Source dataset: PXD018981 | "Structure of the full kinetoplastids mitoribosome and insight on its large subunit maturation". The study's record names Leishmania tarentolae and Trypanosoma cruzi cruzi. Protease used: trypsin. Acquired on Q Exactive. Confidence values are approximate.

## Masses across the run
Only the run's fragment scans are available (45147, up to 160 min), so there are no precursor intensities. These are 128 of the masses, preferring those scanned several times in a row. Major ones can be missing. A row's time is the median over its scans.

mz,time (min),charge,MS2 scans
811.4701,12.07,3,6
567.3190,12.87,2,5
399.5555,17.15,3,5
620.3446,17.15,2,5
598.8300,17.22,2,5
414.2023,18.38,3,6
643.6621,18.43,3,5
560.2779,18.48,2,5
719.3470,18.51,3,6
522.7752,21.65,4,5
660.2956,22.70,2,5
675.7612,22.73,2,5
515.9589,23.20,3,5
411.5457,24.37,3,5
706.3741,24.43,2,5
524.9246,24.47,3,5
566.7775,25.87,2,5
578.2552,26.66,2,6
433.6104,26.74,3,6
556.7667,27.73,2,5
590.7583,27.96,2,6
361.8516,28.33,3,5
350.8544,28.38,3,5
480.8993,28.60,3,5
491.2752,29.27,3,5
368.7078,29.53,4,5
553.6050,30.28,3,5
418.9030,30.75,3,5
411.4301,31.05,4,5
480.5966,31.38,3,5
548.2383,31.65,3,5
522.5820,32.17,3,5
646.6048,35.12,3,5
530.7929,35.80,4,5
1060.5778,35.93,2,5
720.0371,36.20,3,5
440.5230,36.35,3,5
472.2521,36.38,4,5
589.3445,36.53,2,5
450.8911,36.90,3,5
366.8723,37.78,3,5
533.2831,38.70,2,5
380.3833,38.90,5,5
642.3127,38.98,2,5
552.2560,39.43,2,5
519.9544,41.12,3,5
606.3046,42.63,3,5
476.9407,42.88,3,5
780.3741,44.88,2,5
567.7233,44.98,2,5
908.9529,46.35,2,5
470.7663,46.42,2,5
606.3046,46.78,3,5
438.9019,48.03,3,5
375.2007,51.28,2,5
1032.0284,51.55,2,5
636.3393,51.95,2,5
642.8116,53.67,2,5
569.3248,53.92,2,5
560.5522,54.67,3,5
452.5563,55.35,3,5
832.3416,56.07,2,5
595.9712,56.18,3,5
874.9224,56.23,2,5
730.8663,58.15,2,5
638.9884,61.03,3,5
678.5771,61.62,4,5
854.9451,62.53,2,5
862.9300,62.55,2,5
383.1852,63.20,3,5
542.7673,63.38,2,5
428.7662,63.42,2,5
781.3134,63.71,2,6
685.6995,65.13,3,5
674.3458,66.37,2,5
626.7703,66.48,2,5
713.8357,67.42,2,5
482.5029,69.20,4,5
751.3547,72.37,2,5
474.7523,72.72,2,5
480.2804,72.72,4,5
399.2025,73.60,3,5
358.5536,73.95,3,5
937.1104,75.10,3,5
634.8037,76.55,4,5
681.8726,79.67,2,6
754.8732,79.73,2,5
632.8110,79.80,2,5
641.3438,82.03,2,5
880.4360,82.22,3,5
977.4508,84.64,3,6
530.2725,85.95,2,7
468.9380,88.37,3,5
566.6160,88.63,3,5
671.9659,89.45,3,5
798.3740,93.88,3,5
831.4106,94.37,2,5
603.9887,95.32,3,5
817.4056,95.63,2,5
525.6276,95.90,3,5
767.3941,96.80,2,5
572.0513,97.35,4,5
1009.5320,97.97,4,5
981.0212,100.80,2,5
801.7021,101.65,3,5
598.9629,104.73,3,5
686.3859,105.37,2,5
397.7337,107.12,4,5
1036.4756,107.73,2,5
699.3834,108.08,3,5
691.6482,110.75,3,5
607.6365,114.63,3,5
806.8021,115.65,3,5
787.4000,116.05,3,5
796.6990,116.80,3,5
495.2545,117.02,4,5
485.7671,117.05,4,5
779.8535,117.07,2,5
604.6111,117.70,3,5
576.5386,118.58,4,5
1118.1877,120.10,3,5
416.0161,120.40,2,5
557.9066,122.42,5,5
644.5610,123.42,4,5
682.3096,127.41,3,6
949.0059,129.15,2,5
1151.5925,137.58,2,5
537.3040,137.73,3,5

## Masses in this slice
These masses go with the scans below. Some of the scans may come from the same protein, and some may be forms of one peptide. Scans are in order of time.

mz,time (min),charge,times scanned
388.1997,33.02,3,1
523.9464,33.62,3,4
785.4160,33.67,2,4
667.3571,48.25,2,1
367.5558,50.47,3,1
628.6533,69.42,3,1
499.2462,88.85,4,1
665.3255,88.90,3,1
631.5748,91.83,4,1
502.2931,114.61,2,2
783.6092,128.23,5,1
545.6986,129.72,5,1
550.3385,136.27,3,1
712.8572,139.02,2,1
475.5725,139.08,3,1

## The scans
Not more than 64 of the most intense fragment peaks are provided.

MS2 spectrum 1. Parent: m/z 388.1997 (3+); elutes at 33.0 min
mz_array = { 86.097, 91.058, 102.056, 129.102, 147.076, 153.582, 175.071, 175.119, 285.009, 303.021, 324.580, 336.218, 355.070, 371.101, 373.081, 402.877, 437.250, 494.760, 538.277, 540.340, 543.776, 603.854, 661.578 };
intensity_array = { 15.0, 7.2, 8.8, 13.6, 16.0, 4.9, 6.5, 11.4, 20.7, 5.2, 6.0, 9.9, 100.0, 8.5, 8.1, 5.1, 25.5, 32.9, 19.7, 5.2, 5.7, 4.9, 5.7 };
First choice: SSDSDRLQVR 0.90
Source protein: RNA helicase (ECC02_002553, A0A7J6YC76, Trypanosoma cruzi)
Annotation: 86.097 immonium L/I, 147.076 a2, 175.071 b2, 175.119 y1, 336.218 y5^2+, 437.250 y7^2+, 494.760 y8^2+, 538.277 y9^2+

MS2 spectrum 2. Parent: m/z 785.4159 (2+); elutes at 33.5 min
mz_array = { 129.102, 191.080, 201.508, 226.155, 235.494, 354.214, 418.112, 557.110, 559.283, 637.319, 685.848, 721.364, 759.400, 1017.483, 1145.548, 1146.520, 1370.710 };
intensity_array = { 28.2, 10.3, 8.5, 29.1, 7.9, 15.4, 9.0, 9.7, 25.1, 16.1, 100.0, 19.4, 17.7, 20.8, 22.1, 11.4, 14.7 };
First choice: KAPKQEESLPETGR 0.99
Source protein: RNA helicase (ECC02_002553, A0A7J6YC76, Trypanosoma cruzi)
Annotation: 226.155 int PK, 354.214 int PKQ, 559.283 y5, 637.319 y11^2+, 685.848 y12^2+, 721.364 y13^2+, 759.400 y7, 1017.483 y9, 1145.548 y10, 1370.710 y12

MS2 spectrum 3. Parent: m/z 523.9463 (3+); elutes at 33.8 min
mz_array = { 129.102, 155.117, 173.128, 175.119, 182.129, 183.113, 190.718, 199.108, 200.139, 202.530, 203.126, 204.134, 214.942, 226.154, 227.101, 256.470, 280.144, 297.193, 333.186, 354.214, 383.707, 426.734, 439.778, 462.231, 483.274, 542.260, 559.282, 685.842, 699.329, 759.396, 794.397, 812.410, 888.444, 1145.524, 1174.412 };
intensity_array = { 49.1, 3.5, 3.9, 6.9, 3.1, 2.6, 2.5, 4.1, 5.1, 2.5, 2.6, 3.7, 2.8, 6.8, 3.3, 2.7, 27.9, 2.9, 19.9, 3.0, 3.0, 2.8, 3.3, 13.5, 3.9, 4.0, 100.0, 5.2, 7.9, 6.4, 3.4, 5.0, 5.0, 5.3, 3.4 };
The same neutral mass as scan 2, at another charge and at about the same time. The peaks in common include that scan's y5, y7, y10 and y12^2+.
First choice: KAPKQEESLPETGR 0.99
Source protein: RNA helicase (ECC02_002553, A0A7J6YC76, Trypanosoma cruzi)
Annotation: 175.119 y1, 182.129 b2-18, 183.113 b2-17, 199.108 int PE-28, 200.139 b2, 226.154 int PK, 227.101 int PE, 280.144 y5^2+, 297.193 b3, 333.186 y3, 354.214 int PKQ, 462.231 y4, 542.260 y5-17, 559.282 y5, 685.842 y12^2+, 699.329 int PKQEES, 759.396 y7, 794.397 b7-17, 888.444 y8, 1145.524 y10

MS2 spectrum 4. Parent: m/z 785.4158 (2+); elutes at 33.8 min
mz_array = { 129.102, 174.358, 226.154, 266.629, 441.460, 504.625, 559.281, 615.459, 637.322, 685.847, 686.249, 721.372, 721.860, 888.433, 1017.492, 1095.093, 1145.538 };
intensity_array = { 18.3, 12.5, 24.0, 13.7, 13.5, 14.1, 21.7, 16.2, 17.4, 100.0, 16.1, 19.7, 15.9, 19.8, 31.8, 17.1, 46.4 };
Same neutral mass as scan 3, in a different charge state and at about the same time. Recurring here: scan 3's y5, y8, y10 and y12^2+.
First choice: KAPKQEESLPETGR 0.99
Source protein: RNA helicase (ECC02_002553, A0A7J6YC76, Trypanosoma cruzi)
Annotation: 226.154 int PK, 559.281 y5, 637.322 y11^2+, 685.847 y12^2+, 721.372 y13^2+, 888.433 y8, 1017.492 y9, 1145.538 y10

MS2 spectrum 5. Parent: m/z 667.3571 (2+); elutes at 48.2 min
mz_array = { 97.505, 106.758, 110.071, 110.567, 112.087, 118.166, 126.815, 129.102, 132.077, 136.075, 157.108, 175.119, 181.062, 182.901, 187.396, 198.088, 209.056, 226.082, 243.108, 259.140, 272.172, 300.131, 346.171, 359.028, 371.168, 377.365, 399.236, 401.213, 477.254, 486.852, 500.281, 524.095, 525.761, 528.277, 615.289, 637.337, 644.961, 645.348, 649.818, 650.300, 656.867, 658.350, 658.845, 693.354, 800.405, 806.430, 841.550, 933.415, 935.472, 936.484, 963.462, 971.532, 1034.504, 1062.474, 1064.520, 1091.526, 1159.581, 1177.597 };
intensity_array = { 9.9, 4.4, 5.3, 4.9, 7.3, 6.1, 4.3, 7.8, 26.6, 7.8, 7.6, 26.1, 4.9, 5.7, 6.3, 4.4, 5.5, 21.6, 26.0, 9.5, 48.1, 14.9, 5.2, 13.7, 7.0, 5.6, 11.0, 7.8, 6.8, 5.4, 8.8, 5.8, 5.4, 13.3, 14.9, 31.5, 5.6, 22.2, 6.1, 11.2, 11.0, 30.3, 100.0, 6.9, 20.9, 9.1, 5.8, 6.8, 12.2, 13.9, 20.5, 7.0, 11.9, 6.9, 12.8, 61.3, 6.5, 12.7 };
First choice: RLEELGATTSTR 0.99
Source protein: RNA helicase (ECC02_002553, A0A7J6YC76, Trypanosoma cruzi)
Annotation: 112.087 immonium R-17, 157.108 y1-18, 175.119 y1, 259.140 y2-17, 346.171 y3-17, 399.236 b3, 477.254 b9-18^2+, 500.281 a4, 528.277 b4, 658.350 parent-18^2+, 658.845 parent-17^2+, 693.354 y7, 806.430 y8, 935.472 y9, 971.532 b9, 1064.520 y10, 1159.581 b11, 1177.597 y11

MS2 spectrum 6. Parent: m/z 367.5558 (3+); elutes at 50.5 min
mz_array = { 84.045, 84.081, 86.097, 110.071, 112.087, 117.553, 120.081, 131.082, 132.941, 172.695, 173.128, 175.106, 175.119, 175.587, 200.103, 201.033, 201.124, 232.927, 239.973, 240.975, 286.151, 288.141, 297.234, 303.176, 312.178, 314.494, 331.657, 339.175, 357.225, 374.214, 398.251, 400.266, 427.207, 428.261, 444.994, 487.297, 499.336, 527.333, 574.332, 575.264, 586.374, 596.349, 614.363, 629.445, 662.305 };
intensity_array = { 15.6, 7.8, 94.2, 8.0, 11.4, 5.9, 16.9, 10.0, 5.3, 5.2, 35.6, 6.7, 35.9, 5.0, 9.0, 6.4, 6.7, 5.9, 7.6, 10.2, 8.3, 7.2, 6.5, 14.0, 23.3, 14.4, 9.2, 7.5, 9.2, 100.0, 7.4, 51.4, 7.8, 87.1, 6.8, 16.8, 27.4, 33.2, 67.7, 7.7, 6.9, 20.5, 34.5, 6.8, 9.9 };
First choice: RLSAVSIAQR 0.99
Source protein: RNA helicase (ECC02_002553, A0A7J6YC76, Trypanosoma cruzi)
Annotation: 84.045 immonium Q-17, 86.097 immonium L/I, 112.087 immonium R-17, 173.128 int LS-28, 175.119 y1, 200.103 int AQ, 201.124 int LS, 286.151 y2-17, 303.176 y2, 357.225 b3, 374.214 y3, 400.266 a4, 428.261 b4, 487.297 y4, 499.336 a5, 527.333 b5, 574.332 y5, 596.349 b6-18, 614.363 b6

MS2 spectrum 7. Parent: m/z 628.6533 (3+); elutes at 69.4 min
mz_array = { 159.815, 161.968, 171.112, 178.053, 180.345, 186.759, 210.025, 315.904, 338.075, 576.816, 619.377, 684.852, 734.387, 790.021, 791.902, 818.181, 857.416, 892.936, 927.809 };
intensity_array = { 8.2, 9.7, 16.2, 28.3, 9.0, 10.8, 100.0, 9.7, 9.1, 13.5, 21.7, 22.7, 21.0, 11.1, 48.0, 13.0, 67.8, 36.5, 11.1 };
First choice: VAMDVSEREQVSQHLR 0.90
Source protein: RNA helicase (ECC02_002553, A0A7J6YC76, Trypanosoma cruzi)
Annotation: 171.112 b2, 576.816 y9^2+, 684.852 y11^2+, 734.387 y12^2+, 791.902 y13^2+, 857.416 y14^2+, 892.936 y15^2+

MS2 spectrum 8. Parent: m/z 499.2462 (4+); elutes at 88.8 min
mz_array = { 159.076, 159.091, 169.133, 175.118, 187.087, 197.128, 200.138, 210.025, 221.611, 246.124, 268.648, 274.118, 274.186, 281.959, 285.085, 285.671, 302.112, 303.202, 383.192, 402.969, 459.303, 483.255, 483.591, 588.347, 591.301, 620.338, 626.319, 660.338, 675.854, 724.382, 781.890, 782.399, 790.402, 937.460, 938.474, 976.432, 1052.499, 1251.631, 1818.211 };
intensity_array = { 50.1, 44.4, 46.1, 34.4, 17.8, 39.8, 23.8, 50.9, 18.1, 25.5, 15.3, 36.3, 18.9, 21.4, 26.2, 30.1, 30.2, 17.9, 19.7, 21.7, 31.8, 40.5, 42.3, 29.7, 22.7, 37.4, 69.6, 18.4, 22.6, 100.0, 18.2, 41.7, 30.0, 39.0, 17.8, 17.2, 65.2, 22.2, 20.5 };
First choice: TGSWDPVAKDFSDEGKVR 0.99
Source protein: RNA helicase (ECC02_002553, A0A7J6YC76, Trypanosoma cruzi)
Annotation: 159.076 b2, 159.091 immonium W, 169.133 int PV-28, 175.118 y1, 197.128 int PV, 200.138 int AK, 246.124 int SW-28, 274.118 int SW, 274.186 y2, 285.671 y5-18^2+, 302.112 int WD, 383.192 int DPVA, 459.303 y4, 483.255 y13^3+, 483.591 y13^3+ isotope, 588.347 y5, 626.319 y11^2+, 675.854 y12^2+, 724.382 y13^2+, 781.890 y14^2+, 790.402 y7, 1052.499 y9, 1251.631 y11

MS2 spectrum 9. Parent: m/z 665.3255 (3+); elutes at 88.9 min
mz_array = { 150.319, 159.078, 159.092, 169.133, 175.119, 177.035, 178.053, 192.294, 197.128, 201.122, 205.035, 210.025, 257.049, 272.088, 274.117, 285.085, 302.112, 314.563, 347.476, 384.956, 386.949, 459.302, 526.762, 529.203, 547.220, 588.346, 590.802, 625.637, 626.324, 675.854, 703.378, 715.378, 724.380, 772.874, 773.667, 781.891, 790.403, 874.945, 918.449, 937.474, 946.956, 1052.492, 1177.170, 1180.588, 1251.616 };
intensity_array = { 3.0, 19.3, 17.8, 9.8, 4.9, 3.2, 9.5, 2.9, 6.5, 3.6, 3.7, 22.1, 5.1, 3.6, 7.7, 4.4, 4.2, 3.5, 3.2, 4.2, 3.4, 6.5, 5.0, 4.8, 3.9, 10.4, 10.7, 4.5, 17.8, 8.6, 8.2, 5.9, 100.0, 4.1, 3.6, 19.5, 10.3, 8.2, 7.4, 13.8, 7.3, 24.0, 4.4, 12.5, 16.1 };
Same neutral mass as scan 8, at another charge and at about the same time. Recurring here: scan 8's y5, y7, y9, y11, y11^2+, y12^2+, y13^2+ and y14^2+.
First choice: TGSWDPVAKDFSDEGKVR 0.99
Source protein: RNA helicase (ECC02_002553, A0A7J6YC76, Trypanosoma cruzi)
Annotation: 159.078 b2, 159.092 immonium W, 169.133 int PV-28, 175.119 y1, 197.128 int PV, 274.117 int SW, 302.112 int WD, 459.302 y4, 526.762 y9^2+, 529.203 b5-18, 547.220 b5, 588.346 y5, 590.802 y10^2+, 626.324 y11^2+, 675.854 y12^2+, 703.378 y6, 715.378 y13-18^2+, 724.380 y13^2+, 772.874 y14-18^2+, 781.891 y14^2+, 790.403 y7, 874.945 y15^2+, 918.449 y16^2+, 937.474 y8, 946.956 y17^2+, 1052.492 y9, 1180.588 y10, 1251.616 y11

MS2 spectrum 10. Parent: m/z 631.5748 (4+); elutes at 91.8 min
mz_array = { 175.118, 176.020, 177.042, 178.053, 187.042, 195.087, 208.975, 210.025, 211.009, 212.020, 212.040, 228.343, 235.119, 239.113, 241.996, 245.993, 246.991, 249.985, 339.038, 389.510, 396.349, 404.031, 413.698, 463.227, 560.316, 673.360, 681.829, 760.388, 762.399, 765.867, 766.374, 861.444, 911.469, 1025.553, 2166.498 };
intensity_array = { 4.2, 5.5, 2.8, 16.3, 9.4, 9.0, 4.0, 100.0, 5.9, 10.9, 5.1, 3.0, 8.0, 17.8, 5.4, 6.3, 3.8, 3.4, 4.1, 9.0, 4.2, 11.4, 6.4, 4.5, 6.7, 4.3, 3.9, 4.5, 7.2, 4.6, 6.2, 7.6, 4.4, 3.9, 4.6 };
First choice: THPHLDPEHIANVSLTEAQKER isolated at M+1 0.90
Source protein: RNA helicase (ECC02_002553, A0A7J6YC76, Trypanosoma cruzi)
Annotation: 175.118 y1, 239.113 b2, 463.227 int PHLD, 560.316 y4, 673.360 y12^2+, 681.829 b12^2+, 760.388 y6, 765.867 b14-18^2+, 766.374 b14-17^2+, 861.444 y7, 911.469 y16^2+

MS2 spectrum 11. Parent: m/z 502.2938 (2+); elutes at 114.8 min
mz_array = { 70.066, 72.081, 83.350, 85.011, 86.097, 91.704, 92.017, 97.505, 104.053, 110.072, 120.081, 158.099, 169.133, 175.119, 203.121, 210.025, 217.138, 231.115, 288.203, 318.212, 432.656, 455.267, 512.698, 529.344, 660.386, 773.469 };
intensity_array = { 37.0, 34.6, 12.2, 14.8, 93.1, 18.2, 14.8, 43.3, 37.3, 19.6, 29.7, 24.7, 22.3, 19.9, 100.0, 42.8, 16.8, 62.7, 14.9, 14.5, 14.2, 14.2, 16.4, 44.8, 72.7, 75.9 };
First choice: MVIMGAILR 0.99
Source protein: RNA helicase (ECC02_002553, A0A7J6YC76, Trypanosoma cruzi)
Annotation: 72.081 immonium V, 86.097 immonium L/I, 104.053 immonium M, 175.119 y1, 203.121 a2, 231.115 b2, 288.203 y2, 529.344 y5, 660.386 y6, 773.469 y7

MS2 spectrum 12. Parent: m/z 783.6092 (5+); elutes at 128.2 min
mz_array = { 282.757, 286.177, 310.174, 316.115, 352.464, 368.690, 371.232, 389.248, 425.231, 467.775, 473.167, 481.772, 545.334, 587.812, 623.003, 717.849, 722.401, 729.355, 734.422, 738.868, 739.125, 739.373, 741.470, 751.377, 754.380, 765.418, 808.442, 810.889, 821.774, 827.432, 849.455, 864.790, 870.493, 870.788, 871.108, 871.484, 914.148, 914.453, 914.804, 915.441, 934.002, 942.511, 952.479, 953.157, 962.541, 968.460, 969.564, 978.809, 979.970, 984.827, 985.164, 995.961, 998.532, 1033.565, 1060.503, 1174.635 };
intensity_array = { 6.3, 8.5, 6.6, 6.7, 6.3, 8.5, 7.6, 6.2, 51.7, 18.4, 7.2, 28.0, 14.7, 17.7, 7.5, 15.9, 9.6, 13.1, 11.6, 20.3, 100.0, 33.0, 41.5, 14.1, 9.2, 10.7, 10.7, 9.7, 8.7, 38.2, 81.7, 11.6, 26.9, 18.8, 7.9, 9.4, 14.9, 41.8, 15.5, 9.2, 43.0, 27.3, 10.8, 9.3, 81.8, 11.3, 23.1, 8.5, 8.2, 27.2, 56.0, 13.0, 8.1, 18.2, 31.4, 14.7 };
First choice: IHRVIDDLPDMEGEEVAKPQEWGATKVEPVGLLSR 0.90
Source protein: RNA helicase (ECC02_002553, A0A7J6YC76, Trypanosoma cruzi)
Annotation: 371.232 y7^2+, 389.248 b3-18, 425.231 b7^2+, 473.167 int PDME, 481.772 b8^2+, 545.334 y5, 587.812 b10^2+, 623.003 y17^3+, 717.849 b12^2+, 722.401 y20^3+, 734.422 b6, 741.470 y7, 765.418 y21^3+, 808.442 y22^3+, 810.889 b14^2+, 827.432 y23^3+, 849.455 b7, 870.493 y8, 914.148 y25^3+, 934.002 y17^2+, 952.479 y26^3+, 962.541 b8, 969.564 y9, 984.827 y27^3+, 985.164 y27^3+ isotope, 1033.565 y19^2+, 1174.635 b10

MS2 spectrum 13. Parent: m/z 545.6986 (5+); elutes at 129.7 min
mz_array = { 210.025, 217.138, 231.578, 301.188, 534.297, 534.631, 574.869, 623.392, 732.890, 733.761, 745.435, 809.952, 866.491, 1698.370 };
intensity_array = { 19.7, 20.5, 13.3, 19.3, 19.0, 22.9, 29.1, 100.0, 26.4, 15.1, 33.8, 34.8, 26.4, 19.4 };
First choice: VAFIDPFAMLEDEPPAVKRPAKPGK isolated at M+1 0.90
Source protein: RNA helicase (ECC02_002553, A0A7J6YC76, Trypanosoma cruzi)
Annotation: 301.188 y3, 574.869 y11^2+, 623.392 y12^2+, 745.435 y14^2+, 809.952 y15^2+, 866.491 y16^2+

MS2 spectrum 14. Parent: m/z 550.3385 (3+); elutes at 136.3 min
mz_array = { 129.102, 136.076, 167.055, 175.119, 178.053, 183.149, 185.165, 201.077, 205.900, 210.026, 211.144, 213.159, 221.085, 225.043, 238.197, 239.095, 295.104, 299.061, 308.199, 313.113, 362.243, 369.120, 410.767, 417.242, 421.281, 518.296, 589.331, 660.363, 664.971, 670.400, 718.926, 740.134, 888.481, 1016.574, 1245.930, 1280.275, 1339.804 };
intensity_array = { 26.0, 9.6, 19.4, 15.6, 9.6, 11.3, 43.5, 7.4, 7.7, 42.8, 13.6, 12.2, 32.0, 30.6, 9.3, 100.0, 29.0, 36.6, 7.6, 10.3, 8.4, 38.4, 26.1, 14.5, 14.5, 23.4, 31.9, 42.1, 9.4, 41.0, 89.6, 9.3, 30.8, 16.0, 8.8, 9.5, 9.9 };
First choice: VLPPLLKEVAATLER 0.99
Source protein: RNA helicase (ECC02_002553, A0A7J6YC76, Trypanosoma cruzi)
Annotation: 175.119 y1, 183.149 int LP-28, 185.165 a2, 211.144 int LP, 213.159 b2, 308.199 int LPP, 417.242 y3, 421.281 int LPPL, 518.296 y4, 589.331 y5, 660.363 y6, 670.400 y12^2+, 718.926 y13^2+, 888.481 y8, 1016.574 y9, 1339.804 y12

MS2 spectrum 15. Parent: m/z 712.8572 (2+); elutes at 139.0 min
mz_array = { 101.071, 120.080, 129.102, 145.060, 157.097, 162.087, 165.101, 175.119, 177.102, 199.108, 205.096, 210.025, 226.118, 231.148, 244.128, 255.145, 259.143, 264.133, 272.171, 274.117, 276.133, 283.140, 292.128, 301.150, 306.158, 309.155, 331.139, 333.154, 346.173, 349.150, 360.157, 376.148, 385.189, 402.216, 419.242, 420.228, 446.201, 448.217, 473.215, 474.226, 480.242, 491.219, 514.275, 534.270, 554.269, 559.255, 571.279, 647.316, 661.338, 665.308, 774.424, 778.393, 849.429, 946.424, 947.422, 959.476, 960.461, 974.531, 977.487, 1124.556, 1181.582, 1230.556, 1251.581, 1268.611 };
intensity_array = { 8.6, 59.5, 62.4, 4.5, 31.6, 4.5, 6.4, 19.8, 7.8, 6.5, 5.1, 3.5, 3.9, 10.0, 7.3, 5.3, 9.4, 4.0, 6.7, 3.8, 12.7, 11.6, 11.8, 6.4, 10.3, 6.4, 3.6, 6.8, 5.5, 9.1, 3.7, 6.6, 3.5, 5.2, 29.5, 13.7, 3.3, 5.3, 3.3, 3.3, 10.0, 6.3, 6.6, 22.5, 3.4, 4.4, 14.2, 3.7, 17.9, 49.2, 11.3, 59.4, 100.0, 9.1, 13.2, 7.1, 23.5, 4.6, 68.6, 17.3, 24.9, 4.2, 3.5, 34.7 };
First choice: GVSGFQALMDLMR 0.99
Source protein: RNA helicase (ECC02_002553, A0A7J6YC76, Trypanosoma cruzi)
Annotation: 101.071 immonium Q, 120.080 immonium F, 129.102 a2, 145.060 int SG, 157.097 b2, 175.119 y1, 177.102 int GF-28, 205.096 int GF, 226.118 b3-18, 244.128 b3, 274.117 int SGF-18, 276.133 int FQ, 283.140 b4-18, 292.128 int SGF, 301.150 b4, 306.158 y2, 333.154 int GFQ, 360.157 int LMD, 402.216 y3-17, 419.242 y3, 448.217 b5, 480.242 y8-18^2+, 534.270 y4, 554.269 y9-17^2+, 647.316 b7, 665.308 y5, 778.393 y6, 849.429 y7, 959.476 y8-18, 960.461 y8-17, 977.487 y8, 1124.556 y9, 1181.582 y10, 1251.581 y11-17, 1268.611 y11
Likely co-fragmented peptide: RMPWPYDLTSLIFNQPR (3+, m/z 712.04): 272.171 y2, 514.275 y4, 571.279 b4, 661.338 y5, 774.424 y6, 946.424 b7

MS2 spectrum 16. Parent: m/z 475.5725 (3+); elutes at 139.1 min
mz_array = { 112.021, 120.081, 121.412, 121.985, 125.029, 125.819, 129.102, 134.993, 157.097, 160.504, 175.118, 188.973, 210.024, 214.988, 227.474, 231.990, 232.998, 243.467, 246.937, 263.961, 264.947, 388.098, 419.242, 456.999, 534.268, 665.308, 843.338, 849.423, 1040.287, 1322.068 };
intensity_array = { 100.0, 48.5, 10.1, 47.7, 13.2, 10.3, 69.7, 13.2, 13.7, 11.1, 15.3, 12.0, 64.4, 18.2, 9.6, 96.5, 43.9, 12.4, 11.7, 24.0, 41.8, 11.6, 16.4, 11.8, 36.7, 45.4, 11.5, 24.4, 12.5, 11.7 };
The same neutral mass as scan 15, at another charge and at about the same time. Shared peaks include scan 15's b2, y1, y3, y4, y5 and y7.
First choice: GVSGFQALMDLMR 0.99
Source protein: RNA helicase (ECC02_002553, A0A7J6YC76, Trypanosoma cruzi)
Annotation: 120.081 immonium F, 129.102 a2, 157.097 b2, 175.118 y1, 419.242 y3, 534.268 y4, 665.308 y5, 849.423 y7

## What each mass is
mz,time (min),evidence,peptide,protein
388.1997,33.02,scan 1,SSDSDRLQVR,RNA helicase (A0A7J6YC76)
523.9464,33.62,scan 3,KAPKQEESLPETGR,RNA helicase (A0A7J6YC76)
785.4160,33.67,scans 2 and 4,KAPKQEESLPETGR,RNA helicase (A0A7J6YC76)
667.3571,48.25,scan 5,RLEELGATTSTR,RNA helicase (A0A7J6YC76)
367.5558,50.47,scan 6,RLSAVSIAQR,RNA helicase (A0A7J6YC76)
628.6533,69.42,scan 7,VAMDVSEREQVSQHLR,RNA helicase (A0A7J6YC76)
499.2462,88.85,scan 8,TGSWDPVAKDFSDEGKVR,RNA helicase (A0A7J6YC76)
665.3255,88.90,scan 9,TGSWDPVAKDFSDEGKVR,RNA helicase (A0A7J6YC76)
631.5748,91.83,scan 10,THPHLDPEHIANVSLTEAQKER isolated at M+1,RNA helicase (A0A7J6YC76)
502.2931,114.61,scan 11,MVIMGAILR,RNA helicase (A0A7J6YC76)
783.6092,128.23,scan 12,IHRVIDDLPDMEGEEVAKPQEWGATKVEPVGLLSR,RNA helicase (A0A7J6YC76)
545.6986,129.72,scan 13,VAFIDPFAMLEDEPPAVKRPAKPGK isolated at M+1,RNA helicase (A0A7J6YC76)
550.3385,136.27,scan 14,VLPPLLKEVAATLER,RNA helicase (A0A7J6YC76)
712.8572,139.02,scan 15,GVSGFQALMDLMR,RNA helicase (A0A7J6YC76)
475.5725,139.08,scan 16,GVSGFQALMDLMR,RNA helicase (A0A7J6YC76)

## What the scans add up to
- Scans 1, 2, 3, 4, 5, 6, 7, 8, 9, 10, 11, 12, 13, 14, 15 and 16: 12 peptides of RNA helicase (ECC02_002553, A0A7J6YC76, Trypanosoma cruzi). These scans cover residues 1108-1132, 1135-1152, 1222-1307, 1389-1398, 1528-1542, 1793-1804, 1825-1833, 2023-2032 and 2142-2155 of its 2180 residues.